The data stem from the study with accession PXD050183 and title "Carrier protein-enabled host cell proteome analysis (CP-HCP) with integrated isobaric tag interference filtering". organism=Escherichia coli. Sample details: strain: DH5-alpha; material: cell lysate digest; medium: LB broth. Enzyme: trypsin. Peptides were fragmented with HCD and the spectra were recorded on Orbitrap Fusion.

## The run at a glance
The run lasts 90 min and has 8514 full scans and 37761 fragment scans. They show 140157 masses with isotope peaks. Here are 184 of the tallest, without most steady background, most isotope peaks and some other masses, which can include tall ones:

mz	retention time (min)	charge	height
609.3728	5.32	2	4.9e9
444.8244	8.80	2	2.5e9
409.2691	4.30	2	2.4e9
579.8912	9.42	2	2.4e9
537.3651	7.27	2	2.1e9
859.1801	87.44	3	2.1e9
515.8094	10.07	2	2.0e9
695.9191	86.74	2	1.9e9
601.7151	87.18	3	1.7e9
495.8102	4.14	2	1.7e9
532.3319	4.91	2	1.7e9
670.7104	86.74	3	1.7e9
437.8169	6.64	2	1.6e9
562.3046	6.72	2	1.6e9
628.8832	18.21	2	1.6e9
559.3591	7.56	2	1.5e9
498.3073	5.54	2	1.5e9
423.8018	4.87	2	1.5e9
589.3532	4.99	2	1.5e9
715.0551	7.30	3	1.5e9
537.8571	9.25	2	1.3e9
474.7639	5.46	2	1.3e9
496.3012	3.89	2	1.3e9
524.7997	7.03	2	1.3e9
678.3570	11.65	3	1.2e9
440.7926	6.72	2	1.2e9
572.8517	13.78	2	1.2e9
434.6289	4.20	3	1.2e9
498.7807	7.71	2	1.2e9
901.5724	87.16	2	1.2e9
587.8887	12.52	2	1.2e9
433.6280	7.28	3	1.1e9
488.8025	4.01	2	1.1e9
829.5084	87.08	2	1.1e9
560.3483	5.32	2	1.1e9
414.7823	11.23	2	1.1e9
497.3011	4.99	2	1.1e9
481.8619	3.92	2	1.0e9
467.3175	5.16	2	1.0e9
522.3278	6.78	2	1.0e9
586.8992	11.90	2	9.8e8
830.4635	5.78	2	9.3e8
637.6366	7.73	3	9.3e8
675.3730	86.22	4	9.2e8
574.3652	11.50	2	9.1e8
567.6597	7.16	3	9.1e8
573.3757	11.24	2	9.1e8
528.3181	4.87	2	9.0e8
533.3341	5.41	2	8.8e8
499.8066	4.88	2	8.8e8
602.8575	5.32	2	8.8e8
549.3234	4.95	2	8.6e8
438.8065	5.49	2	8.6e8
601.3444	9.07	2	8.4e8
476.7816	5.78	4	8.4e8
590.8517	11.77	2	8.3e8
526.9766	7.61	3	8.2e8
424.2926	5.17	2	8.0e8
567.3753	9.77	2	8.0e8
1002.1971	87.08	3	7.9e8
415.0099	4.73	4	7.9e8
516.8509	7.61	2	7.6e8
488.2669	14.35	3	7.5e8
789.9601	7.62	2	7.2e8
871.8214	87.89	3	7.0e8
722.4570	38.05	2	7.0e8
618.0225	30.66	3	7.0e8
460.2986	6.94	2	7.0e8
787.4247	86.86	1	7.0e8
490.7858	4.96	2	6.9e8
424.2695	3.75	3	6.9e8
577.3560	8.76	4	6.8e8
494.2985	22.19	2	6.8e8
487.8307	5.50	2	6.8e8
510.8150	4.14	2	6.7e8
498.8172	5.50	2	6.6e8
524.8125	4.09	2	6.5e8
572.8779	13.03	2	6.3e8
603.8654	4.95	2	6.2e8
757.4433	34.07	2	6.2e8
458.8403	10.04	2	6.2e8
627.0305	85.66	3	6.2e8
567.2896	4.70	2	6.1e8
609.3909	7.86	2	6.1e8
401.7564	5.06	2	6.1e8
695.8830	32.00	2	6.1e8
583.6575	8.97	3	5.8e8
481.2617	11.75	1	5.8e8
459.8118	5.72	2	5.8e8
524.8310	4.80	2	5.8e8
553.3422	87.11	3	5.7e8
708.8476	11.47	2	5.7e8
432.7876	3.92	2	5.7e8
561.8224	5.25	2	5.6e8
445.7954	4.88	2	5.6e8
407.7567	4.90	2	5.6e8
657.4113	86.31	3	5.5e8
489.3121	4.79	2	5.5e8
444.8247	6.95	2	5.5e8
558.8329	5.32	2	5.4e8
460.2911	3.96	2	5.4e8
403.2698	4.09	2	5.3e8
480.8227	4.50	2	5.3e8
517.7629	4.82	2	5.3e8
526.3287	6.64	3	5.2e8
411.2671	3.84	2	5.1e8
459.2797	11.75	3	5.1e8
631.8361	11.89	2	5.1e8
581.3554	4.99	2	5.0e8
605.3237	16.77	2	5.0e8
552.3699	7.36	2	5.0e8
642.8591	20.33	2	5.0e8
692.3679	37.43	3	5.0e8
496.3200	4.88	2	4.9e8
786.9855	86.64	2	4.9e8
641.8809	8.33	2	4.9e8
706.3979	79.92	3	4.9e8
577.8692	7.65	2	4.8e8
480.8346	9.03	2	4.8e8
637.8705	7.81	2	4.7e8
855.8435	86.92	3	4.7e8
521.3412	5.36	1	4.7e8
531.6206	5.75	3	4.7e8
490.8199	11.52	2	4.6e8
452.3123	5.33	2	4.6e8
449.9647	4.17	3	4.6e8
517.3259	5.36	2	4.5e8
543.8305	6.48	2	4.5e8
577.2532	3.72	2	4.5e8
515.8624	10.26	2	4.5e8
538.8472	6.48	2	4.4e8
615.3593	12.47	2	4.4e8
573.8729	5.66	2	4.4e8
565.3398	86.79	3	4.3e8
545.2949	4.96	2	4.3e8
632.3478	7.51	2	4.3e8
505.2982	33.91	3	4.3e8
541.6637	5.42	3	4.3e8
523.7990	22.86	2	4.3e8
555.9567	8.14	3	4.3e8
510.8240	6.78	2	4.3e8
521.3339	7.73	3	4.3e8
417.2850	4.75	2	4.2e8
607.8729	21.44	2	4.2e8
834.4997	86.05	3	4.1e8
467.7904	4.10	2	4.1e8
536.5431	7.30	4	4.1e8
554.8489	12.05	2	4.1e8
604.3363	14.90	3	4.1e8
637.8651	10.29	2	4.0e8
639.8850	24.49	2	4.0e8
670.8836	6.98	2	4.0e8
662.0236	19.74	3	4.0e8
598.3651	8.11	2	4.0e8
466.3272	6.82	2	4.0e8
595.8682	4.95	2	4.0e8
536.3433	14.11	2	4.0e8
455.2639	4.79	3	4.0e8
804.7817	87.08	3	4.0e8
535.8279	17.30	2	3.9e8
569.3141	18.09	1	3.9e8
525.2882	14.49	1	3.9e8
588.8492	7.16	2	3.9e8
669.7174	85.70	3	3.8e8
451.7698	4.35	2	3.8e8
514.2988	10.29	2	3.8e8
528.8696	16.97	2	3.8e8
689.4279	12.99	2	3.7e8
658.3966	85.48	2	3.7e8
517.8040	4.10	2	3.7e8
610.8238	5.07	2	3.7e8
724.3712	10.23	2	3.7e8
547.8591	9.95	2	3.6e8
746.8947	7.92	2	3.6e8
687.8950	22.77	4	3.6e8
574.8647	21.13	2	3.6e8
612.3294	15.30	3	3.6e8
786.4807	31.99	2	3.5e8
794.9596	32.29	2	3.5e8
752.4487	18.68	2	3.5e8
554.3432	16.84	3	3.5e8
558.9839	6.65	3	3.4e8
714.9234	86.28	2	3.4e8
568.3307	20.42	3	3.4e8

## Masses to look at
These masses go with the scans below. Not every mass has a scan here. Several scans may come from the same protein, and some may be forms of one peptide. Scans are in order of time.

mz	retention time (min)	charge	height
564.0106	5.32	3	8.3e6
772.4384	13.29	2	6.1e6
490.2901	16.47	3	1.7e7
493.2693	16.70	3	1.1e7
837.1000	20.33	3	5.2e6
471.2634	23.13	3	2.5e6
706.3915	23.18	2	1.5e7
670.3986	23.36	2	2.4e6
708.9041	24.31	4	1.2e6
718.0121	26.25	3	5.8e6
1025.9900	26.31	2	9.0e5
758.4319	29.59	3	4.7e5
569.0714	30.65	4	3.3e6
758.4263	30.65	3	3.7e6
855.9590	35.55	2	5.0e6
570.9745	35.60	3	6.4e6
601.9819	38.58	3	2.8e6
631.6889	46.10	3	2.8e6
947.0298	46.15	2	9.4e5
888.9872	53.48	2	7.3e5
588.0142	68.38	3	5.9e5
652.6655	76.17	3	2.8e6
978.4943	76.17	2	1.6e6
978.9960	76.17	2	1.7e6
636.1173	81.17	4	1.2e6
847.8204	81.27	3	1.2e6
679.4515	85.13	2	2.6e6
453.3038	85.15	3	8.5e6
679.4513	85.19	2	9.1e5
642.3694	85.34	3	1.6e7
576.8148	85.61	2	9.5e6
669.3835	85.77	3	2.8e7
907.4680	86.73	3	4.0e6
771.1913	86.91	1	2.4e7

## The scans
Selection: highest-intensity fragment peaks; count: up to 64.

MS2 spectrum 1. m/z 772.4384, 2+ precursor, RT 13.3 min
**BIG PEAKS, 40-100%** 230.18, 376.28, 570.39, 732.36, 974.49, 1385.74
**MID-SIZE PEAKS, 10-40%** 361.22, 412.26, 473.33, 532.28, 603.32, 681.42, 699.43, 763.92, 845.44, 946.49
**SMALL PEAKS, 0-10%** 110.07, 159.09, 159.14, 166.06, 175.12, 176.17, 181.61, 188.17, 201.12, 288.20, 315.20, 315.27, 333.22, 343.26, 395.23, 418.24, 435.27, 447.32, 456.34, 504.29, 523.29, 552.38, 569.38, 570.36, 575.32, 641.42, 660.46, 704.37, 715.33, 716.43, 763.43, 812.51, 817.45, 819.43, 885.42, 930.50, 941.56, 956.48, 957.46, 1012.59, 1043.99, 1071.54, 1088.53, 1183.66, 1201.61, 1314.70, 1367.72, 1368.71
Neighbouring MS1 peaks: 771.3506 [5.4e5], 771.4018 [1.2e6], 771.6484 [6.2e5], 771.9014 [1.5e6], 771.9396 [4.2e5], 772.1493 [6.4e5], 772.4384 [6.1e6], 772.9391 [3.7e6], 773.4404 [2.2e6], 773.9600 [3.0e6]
Leading candidate: [TMT6plex]-MGNAEIEPPK[TMT6plex]
Confidence: 0.99
Peaks accounted for:
a1: 333.22
b1: 361.22
y1: 376.28
b2: 418.24
y2: 473.33
a3: 504.29
b3: 532.28
y3-H2O: 552.38
y3: 570.39
a4: 575.32
b4: 603.32
y4-H2O: 681.42
y4: 699.43
a5: 704.37
b5-NH3: 715.33
b5: 732.36
prec-H2O^2+: 763.43
prec-NH3^2+: 763.92
y5: 812.51
a6: 817.45
b6: 845.44
y6: 941.56
a7: 946.49
b7-H2O: 956.48
b7-NH3: 957.46
b7: 974.49
y7: 1012.59
b8: 1071.54
y9: 1183.66

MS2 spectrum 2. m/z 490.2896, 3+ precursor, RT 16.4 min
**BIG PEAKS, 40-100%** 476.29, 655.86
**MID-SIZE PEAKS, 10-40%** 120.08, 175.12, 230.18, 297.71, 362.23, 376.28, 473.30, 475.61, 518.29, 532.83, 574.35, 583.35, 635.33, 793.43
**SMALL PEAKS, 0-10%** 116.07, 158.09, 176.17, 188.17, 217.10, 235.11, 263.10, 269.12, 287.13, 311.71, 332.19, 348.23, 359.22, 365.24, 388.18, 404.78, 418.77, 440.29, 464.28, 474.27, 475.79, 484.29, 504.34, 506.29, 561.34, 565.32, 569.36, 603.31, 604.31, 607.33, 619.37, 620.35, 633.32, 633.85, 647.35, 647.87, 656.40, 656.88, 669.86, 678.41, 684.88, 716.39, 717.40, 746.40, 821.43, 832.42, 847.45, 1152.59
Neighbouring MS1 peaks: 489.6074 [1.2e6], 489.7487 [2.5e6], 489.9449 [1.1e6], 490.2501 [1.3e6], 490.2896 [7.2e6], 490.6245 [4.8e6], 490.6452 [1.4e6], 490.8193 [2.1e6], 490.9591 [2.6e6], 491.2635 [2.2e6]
Leading candidate: [TMT6plex]-VITHRDLTER
Confidence: 0.98
Peaks accounted for:
y1-NH3: 158.09
y1: 175.12
y2-NH3: 287.13
y3-NH3: 388.18
b5^2+: 418.77
b6^2+: 476.29
prec-H2O^3+: 484.29
y4: 518.29
b7^2+: 532.83
b8-H2O^2+: 574.35
b8^2+: 583.35
y5: 633.32
b9^2+: 647.87

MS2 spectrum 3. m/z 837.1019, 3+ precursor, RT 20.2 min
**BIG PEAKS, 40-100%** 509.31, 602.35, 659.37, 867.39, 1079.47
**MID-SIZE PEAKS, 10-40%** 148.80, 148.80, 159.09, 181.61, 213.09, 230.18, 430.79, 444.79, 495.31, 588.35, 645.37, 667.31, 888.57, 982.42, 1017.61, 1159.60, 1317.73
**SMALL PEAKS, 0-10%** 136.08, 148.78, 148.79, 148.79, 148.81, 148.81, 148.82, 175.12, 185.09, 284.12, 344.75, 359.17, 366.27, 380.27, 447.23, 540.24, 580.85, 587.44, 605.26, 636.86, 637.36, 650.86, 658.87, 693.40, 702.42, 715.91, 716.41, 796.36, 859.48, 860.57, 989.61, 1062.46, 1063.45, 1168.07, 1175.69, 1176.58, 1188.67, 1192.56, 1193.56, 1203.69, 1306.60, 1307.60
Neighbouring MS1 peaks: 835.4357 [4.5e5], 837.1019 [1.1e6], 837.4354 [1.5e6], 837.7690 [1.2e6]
Leading candidate: [TMT6plex]-K[TMT6plex]TAEEWNIPDAEGYANSR
Confidence: 0.99
Peaks accounted for:
immonium Y: 136.08
immonium W: 159.09
y1: 175.12
PD-CO internal: 185.09
PD internal: 213.09
b2^2+: 344.75
y3-NH3: 359.17
b3^2+: 380.27
b4^2+: 444.79
y4: 447.23
b5^2+: 509.31
y10^2+: 540.24
b1: 587.44
b6^2+: 602.35
b7-NH3^2+: 650.86
b7^2+: 659.37
y6: 667.31
b8^2+: 715.91
b8^2+ isotope: 716.41
y7: 796.36
a4: 860.57
y8: 867.39
b4: 888.57
y9: 982.42
a5: 989.61
b5: 1017.61
y10-NH3: 1062.46
y10-NH3 isotope: 1063.45
y10: 1079.47
b17-NH3^2+: 1159.60
b17^2+: 1168.07
a6: 1175.69
y11: 1192.56
y11 isotope: 1193.56
b6: 1203.69
y12: 1306.60
y12 isotope: 1307.60
b7: 1317.73

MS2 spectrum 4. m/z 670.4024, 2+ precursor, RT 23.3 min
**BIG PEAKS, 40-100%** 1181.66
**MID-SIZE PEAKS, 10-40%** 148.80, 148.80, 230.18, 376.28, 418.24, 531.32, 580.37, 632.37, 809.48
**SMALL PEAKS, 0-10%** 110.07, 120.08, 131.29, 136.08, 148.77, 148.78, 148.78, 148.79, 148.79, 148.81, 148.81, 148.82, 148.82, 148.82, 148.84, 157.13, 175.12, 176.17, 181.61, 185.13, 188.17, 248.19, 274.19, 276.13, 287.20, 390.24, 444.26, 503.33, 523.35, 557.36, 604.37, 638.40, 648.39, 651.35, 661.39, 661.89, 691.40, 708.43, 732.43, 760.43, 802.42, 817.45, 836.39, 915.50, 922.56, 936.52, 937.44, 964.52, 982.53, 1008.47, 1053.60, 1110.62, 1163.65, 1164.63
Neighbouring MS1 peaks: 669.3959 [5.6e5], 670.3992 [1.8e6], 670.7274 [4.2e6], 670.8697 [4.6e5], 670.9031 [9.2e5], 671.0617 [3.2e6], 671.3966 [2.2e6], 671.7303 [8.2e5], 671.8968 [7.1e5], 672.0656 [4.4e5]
Leading candidate: [TMT6plex]-GMLTQGFK[TMT6plex]
Confidence: 0.99
Peaks accounted for:
immonium F: 120.08
b1: 287.20
y1: 376.28
a2: 390.24
b2: 418.24
a3: 503.33
y2: 523.35
b3: 531.32
y3: 580.37
a4: 604.37
b4: 632.37
prec-H2O^2+: 661.39
prec-NH3^2+: 661.89
y4-NH3: 691.40
y4: 708.43
a5: 732.43
b5: 760.43
y5: 809.48
b6: 817.45
y6: 922.56
a7: 936.52
b7: 964.52
y7: 1053.60

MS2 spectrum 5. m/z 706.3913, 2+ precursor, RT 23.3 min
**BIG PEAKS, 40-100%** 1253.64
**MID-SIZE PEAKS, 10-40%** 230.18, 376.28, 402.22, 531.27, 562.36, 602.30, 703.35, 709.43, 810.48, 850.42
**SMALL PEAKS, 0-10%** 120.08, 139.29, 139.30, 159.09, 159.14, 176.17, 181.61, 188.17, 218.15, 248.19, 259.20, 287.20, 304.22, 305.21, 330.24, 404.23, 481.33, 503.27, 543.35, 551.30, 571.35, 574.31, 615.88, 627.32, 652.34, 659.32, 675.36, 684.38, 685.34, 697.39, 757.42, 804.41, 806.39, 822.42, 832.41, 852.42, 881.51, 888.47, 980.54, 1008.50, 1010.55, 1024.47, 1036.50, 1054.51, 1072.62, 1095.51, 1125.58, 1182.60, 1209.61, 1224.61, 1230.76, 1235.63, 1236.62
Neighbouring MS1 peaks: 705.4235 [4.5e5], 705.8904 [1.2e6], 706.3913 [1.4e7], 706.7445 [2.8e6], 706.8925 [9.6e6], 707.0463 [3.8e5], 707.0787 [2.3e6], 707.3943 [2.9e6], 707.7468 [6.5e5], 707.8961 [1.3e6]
Leading candidate: [TMT6plex]-GDEATFWK[TMT6plex]
Confidence: 0.99
Peaks accounted for:
immonium F: 120.08
immonium W: 159.09
a1: 259.20
b1: 287.20
y1: 376.28
b2: 402.22
a3: 503.27
b3: 531.27
y2: 562.36
a4: 574.31
b4: 602.30
a5: 675.36
b5-H2O: 685.34
prec-H2O^2+: 697.39
b5: 703.35
y3: 709.43
y4: 810.48
a6: 822.42
b6-H2O: 832.41
b6: 850.42
y5: 881.51
a7: 1008.50
y6: 1010.55
b7: 1036.50
y7: 1125.58

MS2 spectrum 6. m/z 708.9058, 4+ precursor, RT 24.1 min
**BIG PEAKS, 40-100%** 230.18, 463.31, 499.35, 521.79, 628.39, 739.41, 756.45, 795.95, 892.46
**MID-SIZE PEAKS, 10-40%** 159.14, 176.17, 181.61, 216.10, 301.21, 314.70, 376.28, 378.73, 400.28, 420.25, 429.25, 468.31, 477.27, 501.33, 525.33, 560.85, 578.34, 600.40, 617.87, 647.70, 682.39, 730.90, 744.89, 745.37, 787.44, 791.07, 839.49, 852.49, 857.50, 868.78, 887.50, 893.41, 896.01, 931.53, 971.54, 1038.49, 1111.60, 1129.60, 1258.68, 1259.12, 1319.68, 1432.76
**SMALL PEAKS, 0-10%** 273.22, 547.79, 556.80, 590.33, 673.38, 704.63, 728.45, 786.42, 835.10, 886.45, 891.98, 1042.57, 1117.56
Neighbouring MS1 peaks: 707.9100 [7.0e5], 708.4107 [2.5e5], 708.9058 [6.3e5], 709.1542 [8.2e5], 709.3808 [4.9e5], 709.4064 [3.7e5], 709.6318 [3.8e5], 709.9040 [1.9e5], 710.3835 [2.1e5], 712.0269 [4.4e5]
Leading candidate: [TMT6plex]-GLVEQTNASLLNENANK[TMT6plex]DSK[TMT6plex]
Confidence: 0.99
Peaks accounted for:
TN internal: 216.10
y1: 376.28
b2: 400.28
y2: 463.31
y4^2+: 468.31
b3: 499.35
y5^2+: 525.33
y6^2+: 560.85
y3: 578.34
a4: 600.40
y7^2+: 617.87
b4: 628.39
y8-H2O^2+: 673.38
y8^2+: 682.39
a5: 728.45
y9-NH3^2+: 730.90
y9^2+: 739.41
b5: 756.45
y10-NH3^2+: 787.44
y10^2+: 795.95
b6-H2O: 839.49
y11^2+: 852.49
b6: 857.50
y12-NH3^2+: 887.50
y12^2+: 896.01
y13^2+: 931.53
b7: 971.54
b8: 1042.57
b9-H2O: 1111.60
b9: 1129.60

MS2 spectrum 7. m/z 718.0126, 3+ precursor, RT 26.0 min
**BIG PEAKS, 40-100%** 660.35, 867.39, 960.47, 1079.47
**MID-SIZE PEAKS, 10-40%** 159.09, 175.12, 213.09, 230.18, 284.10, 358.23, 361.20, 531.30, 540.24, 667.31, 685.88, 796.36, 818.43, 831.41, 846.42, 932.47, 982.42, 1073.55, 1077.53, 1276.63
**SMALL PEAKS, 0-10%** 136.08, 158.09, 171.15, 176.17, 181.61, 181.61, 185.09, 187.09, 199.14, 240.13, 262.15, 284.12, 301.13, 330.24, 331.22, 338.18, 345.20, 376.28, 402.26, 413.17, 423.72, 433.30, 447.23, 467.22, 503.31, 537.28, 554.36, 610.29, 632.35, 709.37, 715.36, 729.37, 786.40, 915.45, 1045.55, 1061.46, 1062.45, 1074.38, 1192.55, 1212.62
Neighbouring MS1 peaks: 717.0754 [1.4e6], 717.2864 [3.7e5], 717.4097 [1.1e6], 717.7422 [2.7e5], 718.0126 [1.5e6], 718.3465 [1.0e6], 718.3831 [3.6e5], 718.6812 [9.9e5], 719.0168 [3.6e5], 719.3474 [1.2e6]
Against scan 3, this peptide measures about 357.27 Da lighter. The peaks in common include that scan's y4, y6, y7, y8, y9, y10, y10^2+ and y11. Moved by the same mass: scan 3's b5 to 660.35 (b4 here), b6 to 846.42 (b5 here), b7 to 960.47 (b6 here).
Leading candidate: [TMT6plex]-TAEEWNIPDAEGYANSR
Confidence: 0.99
Peaks accounted for:
immonium Y: 136.08
y1-NH3: 158.09
immonium W: 159.09
y1: 175.12
PD-CO internal: 185.09
PD internal: 213.09
y2: 262.15
PDA internal: 284.12
WN internal: 301.13
PDAE internal: 413.17
y4: 447.23
y10^2+: 540.24
y5: 610.29
b4: 660.35
y6: 667.31
y7: 796.36
a5: 818.43
b5: 846.42
y8: 867.39
a6: 932.47
b6: 960.47
y9: 982.42
a7: 1045.55
y10-H2O: 1061.46
y10-NH3: 1062.45
b7: 1073.55
y10: 1079.47
y11: 1192.55

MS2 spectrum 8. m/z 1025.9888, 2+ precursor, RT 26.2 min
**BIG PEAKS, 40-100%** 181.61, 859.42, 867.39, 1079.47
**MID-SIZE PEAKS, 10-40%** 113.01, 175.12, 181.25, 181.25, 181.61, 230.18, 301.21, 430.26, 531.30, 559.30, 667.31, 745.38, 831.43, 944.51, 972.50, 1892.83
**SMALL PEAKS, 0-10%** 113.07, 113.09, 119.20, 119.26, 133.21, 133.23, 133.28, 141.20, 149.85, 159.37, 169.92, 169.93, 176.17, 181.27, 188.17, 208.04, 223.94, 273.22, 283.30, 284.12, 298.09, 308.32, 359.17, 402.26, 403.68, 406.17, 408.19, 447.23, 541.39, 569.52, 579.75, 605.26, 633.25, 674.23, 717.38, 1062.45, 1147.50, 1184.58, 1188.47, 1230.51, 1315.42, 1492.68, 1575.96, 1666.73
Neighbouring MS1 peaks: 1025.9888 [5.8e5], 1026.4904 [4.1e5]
Relative to scan 7, the neutral mass is about 101.05 Da lighter. The peaks in common include that scan's y1, y4, y6, y8 and y10. Moved by the same mass: scan 7's b4 to 559.30 (b3 here), b5 to 745.38 (b4 here), b6 to 859.42 (b5 here), b7 to 972.50 (b6 here).
Leading candidate: [TMT6plex]-AEEWNIPDAEGYANSR
Confidence: 0.99
Peaks accounted for:
y1: 175.12
PDA internal: 284.12
b1: 301.21
y3-NH3: 359.17
a2: 402.26
GYAN internal: 406.17
b2: 430.26
y4: 447.23
a3: 531.30
b3: 559.30
PDAEGY internal: 633.25
y6: 667.31
a4: 717.38
b4: 745.38
a5: 831.43
b5: 859.42
y8: 867.39
a6: 944.51
b6: 972.50
y10-NH3: 1062.45
y10: 1079.47
b8: 1184.58
y13: 1492.68

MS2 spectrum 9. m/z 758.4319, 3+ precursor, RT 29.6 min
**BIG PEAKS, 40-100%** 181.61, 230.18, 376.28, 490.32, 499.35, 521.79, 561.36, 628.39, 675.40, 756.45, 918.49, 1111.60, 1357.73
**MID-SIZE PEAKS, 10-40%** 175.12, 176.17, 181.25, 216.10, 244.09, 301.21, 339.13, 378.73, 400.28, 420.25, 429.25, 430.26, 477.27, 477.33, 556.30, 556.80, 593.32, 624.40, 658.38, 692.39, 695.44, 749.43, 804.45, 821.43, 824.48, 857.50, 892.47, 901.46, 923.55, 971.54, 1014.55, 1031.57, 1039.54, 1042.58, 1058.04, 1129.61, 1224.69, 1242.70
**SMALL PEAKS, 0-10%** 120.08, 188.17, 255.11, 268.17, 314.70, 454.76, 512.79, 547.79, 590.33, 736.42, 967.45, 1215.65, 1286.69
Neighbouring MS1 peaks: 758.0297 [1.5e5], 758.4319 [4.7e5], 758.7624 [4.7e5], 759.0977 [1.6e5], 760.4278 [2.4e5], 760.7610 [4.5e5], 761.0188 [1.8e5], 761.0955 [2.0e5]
Compared with scan 6, this peptide measures about 559.32 Da lighter. The peaks in common include that scan's b3, b4, b5, b6, b7, b8, b9 and y1.
Leading candidate: [TMT6plex]-GLVEQTNASLLNENANK[TMT6plex]
Confidence: 0.99
Peaks accounted for:
y1: 376.28
b2: 400.28
y2: 490.32
b3: 499.35
y3: 561.36
b4: 628.39
y4-NH3: 658.38
y4: 675.40
b5: 756.45
y5: 804.45
b6: 857.50
y6-NH3: 901.46
y6: 918.49
b7: 971.54
y7-NH3: 1014.55
y7: 1031.57
b8: 1042.58
b9-H2O: 1111.60
b9: 1129.61
b10-H2O: 1224.69
b10: 1242.70

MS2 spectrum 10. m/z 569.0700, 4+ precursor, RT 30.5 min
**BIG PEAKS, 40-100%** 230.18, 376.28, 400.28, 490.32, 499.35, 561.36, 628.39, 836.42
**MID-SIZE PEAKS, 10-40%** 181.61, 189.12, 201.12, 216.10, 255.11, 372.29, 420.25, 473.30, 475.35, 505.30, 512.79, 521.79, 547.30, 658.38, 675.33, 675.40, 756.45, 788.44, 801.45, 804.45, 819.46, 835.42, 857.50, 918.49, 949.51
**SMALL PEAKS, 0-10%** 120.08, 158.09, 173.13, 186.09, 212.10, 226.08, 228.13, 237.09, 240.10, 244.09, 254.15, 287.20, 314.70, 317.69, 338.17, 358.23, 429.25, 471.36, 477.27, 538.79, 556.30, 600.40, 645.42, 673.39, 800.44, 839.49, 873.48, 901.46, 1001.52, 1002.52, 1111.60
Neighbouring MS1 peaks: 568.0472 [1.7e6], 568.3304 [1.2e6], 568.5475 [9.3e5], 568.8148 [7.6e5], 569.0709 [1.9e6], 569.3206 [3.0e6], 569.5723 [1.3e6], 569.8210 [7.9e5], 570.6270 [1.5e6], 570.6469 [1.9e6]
Same neutral mass as scan 9, at another charge. Shared peaks include that scan's b5, b6, y1, y2, y3, y4, y5 and y6.
Leading candidate: [TMT6plex]-GLVEQTNASLLNENANK[TMT6plex]
Confidence: 0.99
Peaks accounted for:
NA-CO internal: 158.09
SL-CO internal: 173.13
NA internal: 186.09
SL internal: 201.12
LN internal: 228.13
b1: 287.20
a2: 372.29
y1: 376.28
b2: 400.28
a3: 471.36
y2-NH3: 473.30
y2: 490.32
b3: 499.35
y3: 561.36
a4: 600.40
b4: 628.39
y4-NH3: 658.38
y4: 675.40
b5: 756.45
y5: 804.45
b6-H2O: 839.49
b6: 857.50
y6-NH3: 901.46
y6: 918.49
b9-H2O: 1111.60

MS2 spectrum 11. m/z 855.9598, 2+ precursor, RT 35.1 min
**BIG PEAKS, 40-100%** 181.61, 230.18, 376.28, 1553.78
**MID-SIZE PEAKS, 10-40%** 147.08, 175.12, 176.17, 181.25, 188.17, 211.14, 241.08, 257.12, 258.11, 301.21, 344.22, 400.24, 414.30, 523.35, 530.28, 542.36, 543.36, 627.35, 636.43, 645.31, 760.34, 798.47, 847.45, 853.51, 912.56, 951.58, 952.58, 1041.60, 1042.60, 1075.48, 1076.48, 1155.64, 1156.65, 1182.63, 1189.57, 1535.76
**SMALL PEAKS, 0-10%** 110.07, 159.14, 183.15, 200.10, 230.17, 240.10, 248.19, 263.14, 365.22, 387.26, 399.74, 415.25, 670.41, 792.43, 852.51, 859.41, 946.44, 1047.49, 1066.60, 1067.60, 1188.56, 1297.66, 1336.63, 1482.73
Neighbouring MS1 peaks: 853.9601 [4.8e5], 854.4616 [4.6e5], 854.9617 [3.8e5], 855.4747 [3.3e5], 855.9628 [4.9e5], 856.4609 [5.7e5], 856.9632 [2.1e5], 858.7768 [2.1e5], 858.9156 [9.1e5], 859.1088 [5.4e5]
Leading candidate: [TMT6plex]-NADDDVSEIFK[TMT6plex]
Confidence: 0.99
Peaks accounted for:
b1: 344.22
y1: 376.28
a2: 387.26
b2: 415.25
y2: 523.35
b3: 530.28
y3: 636.43
b4: 645.31
b5: 760.34
prec-NH3^2+: 847.45
y5: 852.51
b6: 859.41
b7: 946.44
y6: 951.58
a8: 1047.49
y7: 1066.60
y7 isotope: 1067.60
b8: 1075.48
b9: 1188.56

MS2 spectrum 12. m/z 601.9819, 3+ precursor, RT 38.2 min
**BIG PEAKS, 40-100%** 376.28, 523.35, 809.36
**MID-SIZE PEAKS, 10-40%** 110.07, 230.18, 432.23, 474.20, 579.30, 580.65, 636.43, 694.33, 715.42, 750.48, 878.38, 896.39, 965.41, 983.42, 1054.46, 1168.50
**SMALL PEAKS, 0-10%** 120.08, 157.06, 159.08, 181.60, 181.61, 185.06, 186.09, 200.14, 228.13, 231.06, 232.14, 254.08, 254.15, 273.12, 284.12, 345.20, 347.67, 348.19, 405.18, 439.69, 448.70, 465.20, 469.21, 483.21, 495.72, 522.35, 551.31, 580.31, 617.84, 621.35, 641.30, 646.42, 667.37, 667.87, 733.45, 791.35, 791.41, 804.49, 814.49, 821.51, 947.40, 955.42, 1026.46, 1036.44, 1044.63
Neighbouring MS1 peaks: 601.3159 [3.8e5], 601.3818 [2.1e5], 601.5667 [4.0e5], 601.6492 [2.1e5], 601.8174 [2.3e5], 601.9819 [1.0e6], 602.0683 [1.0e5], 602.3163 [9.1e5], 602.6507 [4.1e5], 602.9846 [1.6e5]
Leading candidate: [TMT6plex]-DSFDDSSANLFK[TMT6plex]
Confidence: 0.99
Peaks accounted for:
immonium F: 120.08
SA internal: 159.08
AN internal: 186.09
NL-CO internal: 200.14
NL internal: 228.13
DD internal: 231.06
SAN internal: 273.12
b1: 345.20
y1: 376.28
b2: 432.23
y2: 523.35
a3: 551.31
b3: 579.30
y3: 636.43
b4: 694.33
y4-NH3: 733.45
y4: 750.48
b5-H2O: 791.35
y5-NH3: 804.49
b5: 809.36
y5: 821.51
b6-H2O: 878.38
b6: 896.39
a7: 955.42
b7-H2O: 965.41
b7: 983.42
a8: 1026.46
b8-H2O: 1036.44
b8: 1054.46
b9: 1168.50

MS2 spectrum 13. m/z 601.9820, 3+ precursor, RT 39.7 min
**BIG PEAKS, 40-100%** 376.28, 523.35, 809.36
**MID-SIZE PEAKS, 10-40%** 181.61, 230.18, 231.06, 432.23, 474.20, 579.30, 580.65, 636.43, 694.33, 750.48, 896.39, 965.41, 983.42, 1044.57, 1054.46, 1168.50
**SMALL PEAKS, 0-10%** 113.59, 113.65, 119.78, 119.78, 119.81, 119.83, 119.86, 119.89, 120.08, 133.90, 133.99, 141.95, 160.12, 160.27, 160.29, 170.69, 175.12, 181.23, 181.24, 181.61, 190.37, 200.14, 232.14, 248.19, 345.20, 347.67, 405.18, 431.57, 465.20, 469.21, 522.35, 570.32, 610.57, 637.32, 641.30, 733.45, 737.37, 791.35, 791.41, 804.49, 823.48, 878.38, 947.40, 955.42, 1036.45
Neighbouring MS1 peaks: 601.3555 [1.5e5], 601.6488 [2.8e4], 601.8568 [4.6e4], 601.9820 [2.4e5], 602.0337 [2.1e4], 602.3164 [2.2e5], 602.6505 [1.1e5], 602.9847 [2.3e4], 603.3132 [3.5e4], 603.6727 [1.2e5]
Same precursor as scan 12, but 2 min later. The peaks in common include scan 12's b6, b7, b8, b9, y1, y2, y3 and y4.
Leading candidate: [TMT6plex]-DSFDDSSANLFK[TMT6plex]
Confidence: 0.99
Peaks accounted for:
immonium F: 120.08
DD internal: 231.06
b1: 345.20
y1: 376.28
b2: 432.23
y2: 523.35
b3: 579.30
y3: 636.43
b4: 694.33
y4-NH3: 733.45
y4: 750.48
b5-H2O: 791.35
y5-NH3: 804.49
b5: 809.36
b6-H2O: 878.38
b6: 896.39
b7-H2O: 965.41
b7: 983.42
b8-H2O: 1036.45
b8: 1054.46
b9: 1168.50

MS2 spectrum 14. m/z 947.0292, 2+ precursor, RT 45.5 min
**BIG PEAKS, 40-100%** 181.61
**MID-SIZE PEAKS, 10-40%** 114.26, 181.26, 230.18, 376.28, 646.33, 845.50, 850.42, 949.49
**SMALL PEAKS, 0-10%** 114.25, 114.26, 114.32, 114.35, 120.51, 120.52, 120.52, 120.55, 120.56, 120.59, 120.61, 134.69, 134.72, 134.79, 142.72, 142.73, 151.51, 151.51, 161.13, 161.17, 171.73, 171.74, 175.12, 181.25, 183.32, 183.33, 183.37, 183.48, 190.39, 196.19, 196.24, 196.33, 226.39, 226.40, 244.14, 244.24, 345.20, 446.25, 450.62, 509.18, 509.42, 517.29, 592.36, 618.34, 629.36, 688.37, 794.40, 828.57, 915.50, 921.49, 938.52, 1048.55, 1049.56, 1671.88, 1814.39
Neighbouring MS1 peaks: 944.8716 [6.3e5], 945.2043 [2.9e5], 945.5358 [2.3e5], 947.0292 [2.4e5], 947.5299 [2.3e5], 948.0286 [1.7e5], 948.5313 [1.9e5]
Leading candidate: [TMT6plex]-DTAEFGVVPGVTDK[TMT6plex]
Confidence: 0.99
Peaks accounted for:
b1: 345.20
y1: 376.28
b2: 446.25
b3: 517.29
y3: 592.36
a4: 618.34
b4: 646.33
y6: 845.50
b6: 850.42
a7: 921.49
prec-NH3^2+: 938.52
b7: 949.49
b8: 1048.55
b8 isotope: 1049.56

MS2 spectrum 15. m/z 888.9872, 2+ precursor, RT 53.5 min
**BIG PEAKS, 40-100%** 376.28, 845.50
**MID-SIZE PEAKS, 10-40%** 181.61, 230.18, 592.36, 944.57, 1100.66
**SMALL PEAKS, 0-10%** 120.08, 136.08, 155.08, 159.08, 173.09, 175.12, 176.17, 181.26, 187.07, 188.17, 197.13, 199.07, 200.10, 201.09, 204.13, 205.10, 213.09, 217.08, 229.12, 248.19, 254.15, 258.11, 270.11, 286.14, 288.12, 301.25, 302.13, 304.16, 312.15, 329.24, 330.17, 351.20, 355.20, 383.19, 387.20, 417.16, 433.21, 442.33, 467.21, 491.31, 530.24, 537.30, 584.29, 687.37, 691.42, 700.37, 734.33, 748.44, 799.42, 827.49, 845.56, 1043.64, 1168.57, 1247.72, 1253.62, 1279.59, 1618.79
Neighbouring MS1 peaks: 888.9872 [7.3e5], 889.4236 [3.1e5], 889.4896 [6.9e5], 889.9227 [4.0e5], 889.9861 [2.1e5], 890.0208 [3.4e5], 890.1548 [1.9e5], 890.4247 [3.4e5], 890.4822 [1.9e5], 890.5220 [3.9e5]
Relative to scan 14, the neutral mass is about 116.08 Da lighter. Recurring here: that scan's y1, y3 and y6. Moved by the same mass: that scan's b1 to 229.12 (b2 here), b2 to 330.17 (b3 here), b4 to 530.24 (b5 here), b6 to 734.33 (b7 here).
Leading candidate: LDTAEFGVVPGVTDK[TMT6plex]
Confidence: 0.99
Peaks accounted for:
immonium F: 120.08
PG internal: 155.08
TA internal: 173.09
VP internal: 197.13
DT-H2O internal: 199.07
AE internal: 201.09
FG internal: 205.10
DT internal: 217.08
b2: 229.12
VPG internal: 254.15
DTA-H2O internal: 270.11
DTA internal: 288.12
TAE internal: 302.13
FGV internal: 304.16
b3-H2O: 312.15
b3: 330.17
PGVT internal: 355.20
y1: 376.28
b4-H2O: 383.19
DTAE internal: 417.16
EFGV internal: 433.21
y2: 491.31
b5: 530.24
y3: 592.36
y4: 691.42
b7: 734.33
y5: 748.44
y6-H2O: 827.49
y6: 845.50
y7: 944.57
y8: 1043.64
y9: 1100.66
y10: 1247.72

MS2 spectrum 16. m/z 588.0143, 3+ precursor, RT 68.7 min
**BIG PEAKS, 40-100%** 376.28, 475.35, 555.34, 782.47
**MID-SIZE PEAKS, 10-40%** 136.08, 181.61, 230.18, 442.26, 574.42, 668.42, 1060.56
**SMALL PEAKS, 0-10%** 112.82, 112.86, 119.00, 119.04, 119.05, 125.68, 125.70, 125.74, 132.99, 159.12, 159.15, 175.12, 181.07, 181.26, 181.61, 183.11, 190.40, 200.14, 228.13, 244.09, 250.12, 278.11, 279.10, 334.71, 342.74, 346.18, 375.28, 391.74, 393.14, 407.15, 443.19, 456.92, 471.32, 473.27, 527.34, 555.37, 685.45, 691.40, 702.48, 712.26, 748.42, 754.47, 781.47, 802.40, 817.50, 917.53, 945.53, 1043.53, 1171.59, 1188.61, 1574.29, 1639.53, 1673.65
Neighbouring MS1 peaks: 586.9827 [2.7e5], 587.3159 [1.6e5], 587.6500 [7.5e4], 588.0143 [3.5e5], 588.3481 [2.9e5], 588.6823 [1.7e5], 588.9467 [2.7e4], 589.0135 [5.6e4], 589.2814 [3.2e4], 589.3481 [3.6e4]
Leading candidate: [TMT6plex]-PDILNYDQVVK[TMT6plex]
Confidence: 0.99
Peaks accounted for:
immonium Y: 136.08
DQ internal: 244.09
y1: 376.28
b2: 442.26
y2: 475.35
a3: 527.34
b3: 555.34
y3: 574.42
b4: 668.42
y4-NH3: 685.45
y4: 702.48
a5: 754.47
b5: 782.47
y5: 817.50
b6: 945.53
b7-NH3: 1043.53
b7: 1060.56
b8-NH3: 1171.59
b8: 1188.61

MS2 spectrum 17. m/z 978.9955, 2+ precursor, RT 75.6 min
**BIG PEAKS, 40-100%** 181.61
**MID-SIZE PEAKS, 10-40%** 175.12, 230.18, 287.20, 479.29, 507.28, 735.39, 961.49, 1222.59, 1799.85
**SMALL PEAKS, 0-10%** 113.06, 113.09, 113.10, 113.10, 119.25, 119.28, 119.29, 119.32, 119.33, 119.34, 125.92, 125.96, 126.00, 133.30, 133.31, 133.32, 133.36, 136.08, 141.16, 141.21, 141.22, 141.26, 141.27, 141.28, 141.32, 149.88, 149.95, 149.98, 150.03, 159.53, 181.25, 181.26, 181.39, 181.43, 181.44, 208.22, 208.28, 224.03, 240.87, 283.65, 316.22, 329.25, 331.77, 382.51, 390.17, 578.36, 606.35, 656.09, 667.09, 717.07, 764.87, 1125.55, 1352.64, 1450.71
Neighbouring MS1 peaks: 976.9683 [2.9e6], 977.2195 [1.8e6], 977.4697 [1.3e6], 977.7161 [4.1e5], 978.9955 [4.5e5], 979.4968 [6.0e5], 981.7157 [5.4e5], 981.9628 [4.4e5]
Leading candidate: [TMT6plex]-GGYVEPEYVQ[Deamidated]AMLDR
Confidence: 0.75
Lower-ranked matches: [TMT6plex]-GGYVEPEYVQAMLDR as its M+1 isotope 0.10; something unlisted 0.15
Either deamidation, or the instrument picked a heavier isotope.
Peaks accounted for, taking the likeliest candidate:
immonium Y: 136.08
y1: 175.12
b1: 287.20
a2: 316.22
a3: 479.29
b3: 507.28
a4: 578.36
b4: 606.35
b5: 735.39
b7: 961.49
y9: 1125.55
y10: 1222.59
b10: 1352.64
y12: 1450.71

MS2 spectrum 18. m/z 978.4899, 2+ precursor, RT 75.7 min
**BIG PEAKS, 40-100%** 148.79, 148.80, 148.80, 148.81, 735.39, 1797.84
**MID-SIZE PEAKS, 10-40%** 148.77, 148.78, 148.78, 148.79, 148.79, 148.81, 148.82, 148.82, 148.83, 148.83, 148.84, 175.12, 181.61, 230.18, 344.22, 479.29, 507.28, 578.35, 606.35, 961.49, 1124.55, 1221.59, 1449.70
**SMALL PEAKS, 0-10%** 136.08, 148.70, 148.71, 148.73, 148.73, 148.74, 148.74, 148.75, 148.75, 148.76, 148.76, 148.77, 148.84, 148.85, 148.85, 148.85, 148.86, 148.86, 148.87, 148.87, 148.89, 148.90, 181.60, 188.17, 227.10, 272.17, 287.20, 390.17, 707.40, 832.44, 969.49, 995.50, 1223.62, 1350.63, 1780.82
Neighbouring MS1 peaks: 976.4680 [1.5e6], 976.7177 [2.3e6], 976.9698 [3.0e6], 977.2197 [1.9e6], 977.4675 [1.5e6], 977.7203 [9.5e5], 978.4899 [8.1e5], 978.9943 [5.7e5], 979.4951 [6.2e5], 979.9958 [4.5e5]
Leading candidate: [TMT6plex]-GGYVEPEYVQAMLDR
Confidence: 0.99
Peaks accounted for:
immonium Y: 136.08
y1: 175.12
b2: 344.22
PEY internal: 390.17
a3: 479.29
b3: 507.28
a4: 578.35
b4: 606.35
a5: 707.40
b5: 735.39
b6: 832.44
b7: 961.49
prec-H2O^2+: 969.49
y8: 995.50
b8: 1124.55
y10: 1221.59
b9: 1223.62
y11: 1350.63
y12: 1449.70

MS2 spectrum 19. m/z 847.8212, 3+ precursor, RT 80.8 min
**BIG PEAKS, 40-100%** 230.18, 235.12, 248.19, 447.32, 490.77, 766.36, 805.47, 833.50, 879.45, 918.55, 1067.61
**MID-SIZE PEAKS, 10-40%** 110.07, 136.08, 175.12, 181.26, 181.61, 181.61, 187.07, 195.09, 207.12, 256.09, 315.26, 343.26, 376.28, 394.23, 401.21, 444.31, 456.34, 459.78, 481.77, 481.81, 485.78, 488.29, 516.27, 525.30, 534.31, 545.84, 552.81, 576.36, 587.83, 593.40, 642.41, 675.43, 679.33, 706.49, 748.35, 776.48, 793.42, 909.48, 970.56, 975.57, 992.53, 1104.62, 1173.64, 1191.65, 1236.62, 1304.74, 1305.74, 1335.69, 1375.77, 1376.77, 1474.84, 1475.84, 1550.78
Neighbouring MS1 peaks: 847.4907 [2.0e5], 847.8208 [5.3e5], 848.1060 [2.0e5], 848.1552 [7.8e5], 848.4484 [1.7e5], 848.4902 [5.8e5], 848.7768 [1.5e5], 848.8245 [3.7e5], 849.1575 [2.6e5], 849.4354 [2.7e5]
Leading candidate: [TMT6plex]-LTPTYLGESIAVPHGTVEAK[TMT6plex]
Confidence: 0.99
Peaks accounted for:
immonium H: 110.07
immonium Y: 136.08
GE internal: 187.07
HG internal: 195.09
PH-CO internal: 207.12
PH internal: 235.12
a1: 315.26
b1: 343.26
y1: 376.28
b2: 444.31
y2: 447.32
y7^2+: 485.78
y8-H2O^2+: 525.30
y8^2+: 534.31
y3: 576.36
b4: 642.41
y4: 675.43
y5: 776.48
b5: 805.47
y6: 833.50
b6: 918.55
y7: 970.56
b7: 975.57
y17-NH3^2+: 992.53
y8: 1067.61
b8: 1104.62
b9-H2O: 1173.64
b9: 1191.65
b10: 1304.74
b10 isotope: 1305.74
b11: 1375.77
b11 isotope: 1376.77
b12: 1474.84
b12 isotope: 1475.84

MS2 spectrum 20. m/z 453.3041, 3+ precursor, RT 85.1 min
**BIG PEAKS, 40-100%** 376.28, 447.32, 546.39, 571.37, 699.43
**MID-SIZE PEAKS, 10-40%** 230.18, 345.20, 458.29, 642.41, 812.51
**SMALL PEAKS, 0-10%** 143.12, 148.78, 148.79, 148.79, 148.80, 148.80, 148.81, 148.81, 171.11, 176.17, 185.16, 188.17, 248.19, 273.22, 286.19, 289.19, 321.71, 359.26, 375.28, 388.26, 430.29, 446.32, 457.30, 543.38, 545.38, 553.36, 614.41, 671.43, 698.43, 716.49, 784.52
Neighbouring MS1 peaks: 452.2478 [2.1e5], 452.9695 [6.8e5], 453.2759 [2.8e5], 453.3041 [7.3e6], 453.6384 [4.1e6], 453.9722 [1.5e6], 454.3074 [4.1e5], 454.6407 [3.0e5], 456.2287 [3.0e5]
Leading candidate: [TMT6plex]-DLLAGIVAK[TMT6plex]
Confidence: 0.99
Peaks accounted for:
GI-CO internal: 143.12
GI internal: 171.11
b1: 345.20
y1-NH3: 359.26
y1: 376.28
a2: 430.29
y2: 447.32
b2: 458.29
a3: 543.38
y3: 546.39
b3-H2O: 553.36
b3: 571.37
a4: 614.41
b4: 642.41
a5: 671.43
b5: 699.43
y5: 716.49
a6: 784.52
b6: 812.51

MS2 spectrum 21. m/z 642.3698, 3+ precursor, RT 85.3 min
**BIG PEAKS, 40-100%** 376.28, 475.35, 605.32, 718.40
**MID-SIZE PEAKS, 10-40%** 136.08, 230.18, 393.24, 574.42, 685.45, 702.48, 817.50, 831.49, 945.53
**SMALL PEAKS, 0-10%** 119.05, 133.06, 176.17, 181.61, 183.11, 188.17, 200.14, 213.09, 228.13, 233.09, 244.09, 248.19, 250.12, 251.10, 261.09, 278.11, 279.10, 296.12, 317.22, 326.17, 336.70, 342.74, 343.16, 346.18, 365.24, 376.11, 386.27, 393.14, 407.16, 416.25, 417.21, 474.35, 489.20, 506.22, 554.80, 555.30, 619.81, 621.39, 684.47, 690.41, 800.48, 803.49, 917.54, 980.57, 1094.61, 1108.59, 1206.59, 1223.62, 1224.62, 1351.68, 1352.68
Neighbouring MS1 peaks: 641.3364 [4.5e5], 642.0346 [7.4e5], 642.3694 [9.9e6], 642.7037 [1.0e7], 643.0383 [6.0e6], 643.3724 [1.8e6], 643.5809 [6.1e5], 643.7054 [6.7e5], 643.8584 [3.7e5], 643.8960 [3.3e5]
Relative to scan 16, the neutral mass is about 163.07 Da heavier. Recurring here: that scan's y1, y2, y3, y4 and y5. Shifted by that mass: scan 16's b2 to 605.32 (b3 here), b3 to 718.40 (b4 here), b4 to 831.49 (b5 here), b5 to 945.53 (b6 here), b6 to 1108.59 (b7 here).
Leading candidate: [TMT6plex]-YPDILNYDQVVK[TMT6plex]
Confidence: 0.99
Peaks accounted for:
immonium Y: 136.08
LN-CO internal: 200.14
PD internal: 213.09
LN internal: 228.13
DQ internal: 244.09
NY-CO internal: 250.12
YD-CO internal: 251.10
NY internal: 278.11
YD internal: 279.10
PDI internal: 326.17
DQV internal: 343.16
a1: 365.24
y1: 376.28
NYD internal: 393.14
b1: 393.24
YDQ internal: 407.16
y2: 475.35
LNYD internal: 506.22
y3: 574.42
b3: 605.32
y4-H2O: 684.47
y4-NH3: 685.45
a4: 690.41
y4: 702.48
b4: 718.40
y5-NH3: 800.48
a5: 803.49
y5: 817.50
b5: 831.49
a6: 917.54
b6: 945.53
y6: 980.57
y7: 1094.61
b7: 1108.59
b8-NH3: 1206.59
b8: 1223.62
b8 isotope: 1224.62
b9: 1351.68
b9 isotope: 1352.68

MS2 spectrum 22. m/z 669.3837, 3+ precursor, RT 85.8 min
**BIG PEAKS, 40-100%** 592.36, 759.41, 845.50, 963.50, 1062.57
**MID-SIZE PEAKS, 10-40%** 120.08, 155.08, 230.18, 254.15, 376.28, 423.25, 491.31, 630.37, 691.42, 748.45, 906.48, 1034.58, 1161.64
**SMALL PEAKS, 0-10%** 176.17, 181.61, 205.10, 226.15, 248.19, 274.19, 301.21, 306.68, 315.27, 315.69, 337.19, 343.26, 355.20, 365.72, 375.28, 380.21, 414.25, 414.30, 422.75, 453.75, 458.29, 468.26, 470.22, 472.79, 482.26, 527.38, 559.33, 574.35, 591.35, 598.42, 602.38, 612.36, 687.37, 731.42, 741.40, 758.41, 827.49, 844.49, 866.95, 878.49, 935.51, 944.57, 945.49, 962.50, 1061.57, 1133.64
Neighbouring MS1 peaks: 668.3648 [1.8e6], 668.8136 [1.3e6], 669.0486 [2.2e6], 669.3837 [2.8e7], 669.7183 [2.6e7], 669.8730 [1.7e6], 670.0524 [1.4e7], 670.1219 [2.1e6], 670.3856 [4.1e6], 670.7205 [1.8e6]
Against scan 15, this peptide measures about 229.17 Da heavier. The peaks in common include scan 15's y1, y2, y3, y4, y5, y6 and y7. Shifted by that mass: that scan's b2 to 458.29, b3 to 559.33, b5 to 759.41, b7 to 963.50.
Leading candidate: [TMT6plex]-LDTAEFGVVPGVTDK[TMT6plex]
Confidence: 0.99
Peaks accounted for:
immonium F: 120.08
PG internal: 155.08
FG internal: 205.10
VPG internal: 254.15
a1: 315.27
b1: 343.26
PGVT internal: 355.20
y5-H2O^2+: 365.72
y1: 376.28
y6-H2O^2+: 414.25
y6^2+: 423.25
b2: 458.29
PGVTD internal: 470.22
y7^2+: 472.79
y2: 491.31
b3: 559.33
y3-H2O: 574.35
y3: 592.36
a4: 602.38
b4-H2O: 612.36
b4: 630.37
y4: 691.42
y5-NH3: 731.42
b5-H2O: 741.40
y5: 748.45
b5: 759.41
y6-H2O: 827.49
y6: 845.50
a6: 878.49
b6: 906.48
a7: 935.51
y7: 944.57
b7-H2O: 945.49
b7: 963.50
a8: 1034.58
b8: 1062.57
a9: 1133.64
b9: 1161.64

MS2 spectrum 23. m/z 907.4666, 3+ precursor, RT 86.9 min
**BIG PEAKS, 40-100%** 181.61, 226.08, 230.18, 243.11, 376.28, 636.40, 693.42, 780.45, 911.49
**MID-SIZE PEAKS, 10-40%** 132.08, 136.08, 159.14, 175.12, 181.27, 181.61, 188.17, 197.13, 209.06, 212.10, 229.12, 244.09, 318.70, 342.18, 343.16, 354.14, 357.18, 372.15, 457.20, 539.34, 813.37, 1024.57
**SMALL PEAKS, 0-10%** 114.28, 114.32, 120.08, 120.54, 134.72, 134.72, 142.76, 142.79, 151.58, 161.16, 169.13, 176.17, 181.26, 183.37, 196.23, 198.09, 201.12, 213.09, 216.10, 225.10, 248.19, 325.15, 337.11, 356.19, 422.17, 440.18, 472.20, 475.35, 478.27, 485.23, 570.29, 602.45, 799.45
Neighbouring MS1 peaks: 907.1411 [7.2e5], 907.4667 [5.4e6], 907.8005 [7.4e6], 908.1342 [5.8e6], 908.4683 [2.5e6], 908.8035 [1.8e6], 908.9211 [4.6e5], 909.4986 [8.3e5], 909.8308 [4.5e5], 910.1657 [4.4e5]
Leading candidate: NQVDINEIQTAVENQLMSGPYK[TMT6plex]
Confidence: 0.99
Peaks accounted for:
immonium Y: 136.08
DI-CO internal: 201.12
NE-CO internal: 216.10
b2-H2O: 225.10
b2-NH3: 226.08
DI internal: 229.12
b2: 243.11
NE internal: 244.09
y3^2+: 318.70
b3-NH3: 325.15
b3: 342.18
QVD internal: 343.16
ENQ-H2O internal: 354.14
NQL internal: 356.19
INE internal: 357.18
ENQ internal: 372.15
y1: 376.28
b4-NH3: 440.18
b4: 457.20
DINE internal: 472.20
NEIQ internal: 485.23
y2: 539.34
b5: 570.29
y3: 636.40
y4: 693.42
y5: 780.45
b7: 813.37
y6: 911.49
y7: 1024.57

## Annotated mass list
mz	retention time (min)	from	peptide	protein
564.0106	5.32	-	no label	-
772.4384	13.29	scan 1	[TMT6plex]-MGNAEIEPPK[TMT6plex]	nrdD
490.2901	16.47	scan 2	[TMT6plex]-VITHRDLTER	mtlA
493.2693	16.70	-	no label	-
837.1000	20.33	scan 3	[TMT6plex]-K[TMT6plex]TAEEWNIPDAEGYANSR	nrdD
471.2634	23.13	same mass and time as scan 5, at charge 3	[TMT6plex]-GDEATFWK[TMT6plex]	nrdD
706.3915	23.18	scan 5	[TMT6plex]-GDEATFWK[TMT6plex]	nrdD
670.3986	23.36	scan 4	[TMT6plex]-GMLTQGFK[TMT6plex]	nrdD
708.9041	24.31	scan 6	[TMT6plex]-GLVEQTNASLLNENANK[TMT6plex]DSK[TMT6plex]	nrdD
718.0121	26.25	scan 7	[TMT6plex]-TAEEWNIPDAEGYANSR	nrdD
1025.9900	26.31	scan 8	[TMT6plex]-AEEWNIPDAEGYANSR	nrdD
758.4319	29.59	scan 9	[TMT6plex]-GLVEQTNASLLNENANK[TMT6plex]	nrdD
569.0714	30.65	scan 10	[TMT6plex]-GLVEQTNASLLNENANK[TMT6plex]	nrdD
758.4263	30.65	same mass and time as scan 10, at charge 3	[TMT6plex]-GLVEQTNASLLNENANK[TMT6plex]	nrdD
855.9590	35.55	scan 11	[TMT6plex]-NADDDVSEIFK[TMT6plex]	nrdD
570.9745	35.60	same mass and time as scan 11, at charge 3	[TMT6plex]-NADDDVSEIFK[TMT6plex]	nrdD
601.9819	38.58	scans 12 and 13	[TMT6plex]-DSFDDSSANLFK[TMT6plex]	mtlA
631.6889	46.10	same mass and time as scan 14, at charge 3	[TMT6plex]-DTAEFGVVPGVTDK[TMT6plex]	nrdD
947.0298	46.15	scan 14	[TMT6plex]-DTAEFGVVPGVTDK[TMT6plex]	nrdD
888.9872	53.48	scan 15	LDTAEFGVVPGVTDK[TMT6plex]	nrdD
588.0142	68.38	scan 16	[TMT6plex]-PDILNYDQVVK[TMT6plex]	nrdD
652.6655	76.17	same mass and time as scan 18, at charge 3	[TMT6plex]-GGYVEPEYVQAMLDR	mtlA
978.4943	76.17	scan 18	[TMT6plex]-GGYVEPEYVQAMLDR	mtlA
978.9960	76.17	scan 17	[TMT6plex]-GGYVEPEYVQ[Deamidated]AMLDR (uncertain)	mtlA
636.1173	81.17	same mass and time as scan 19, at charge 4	[TMT6plex]-LTPTYLGESIAVPHGTVEAK[TMT6plex]	mtlA
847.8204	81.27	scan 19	[TMT6plex]-LTPTYLGESIAVPHGTVEAK[TMT6plex]	mtlA
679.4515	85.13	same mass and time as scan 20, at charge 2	[TMT6plex]-DLLAGIVAK[TMT6plex]	nrdD
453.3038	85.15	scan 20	[TMT6plex]-DLLAGIVAK[TMT6plex]	nrdD
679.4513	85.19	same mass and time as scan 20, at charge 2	[TMT6plex]-DLLAGIVAK[TMT6plex]	nrdD
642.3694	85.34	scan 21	[TMT6plex]-YPDILNYDQVVK[TMT6plex]	nrdD
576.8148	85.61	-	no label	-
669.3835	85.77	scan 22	[TMT6plex]-LDTAEFGVVPGVTDK[TMT6plex]	nrdD
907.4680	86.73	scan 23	NQVDINEIQTAVENQLMSGPYK[TMT6plex]	nrdD
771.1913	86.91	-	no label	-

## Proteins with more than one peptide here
- Scans 1, 3, 4, 5, 6, 7, 8, 9, 10, 11, 14, 15, 16, 20, 21, 22 and 23: 15 peptides of Anaerobic ribonucleoside-triphosphate reductase (nrdD, P28903). These scans cover residues 54-75, 104-123, 130-138, 182-199, 245-262, 362-373, 422-429, 471-481 and 556-570 of its 712 residues.
- Scans 2, 12, 13, 17, 18 and 19: 4 peptides of PTS system mannitol-specific EIICBA component (mtlA, P00550). These scans cover residues 427-436, 484-495, 524-538 and 541-560 of its 637 residues.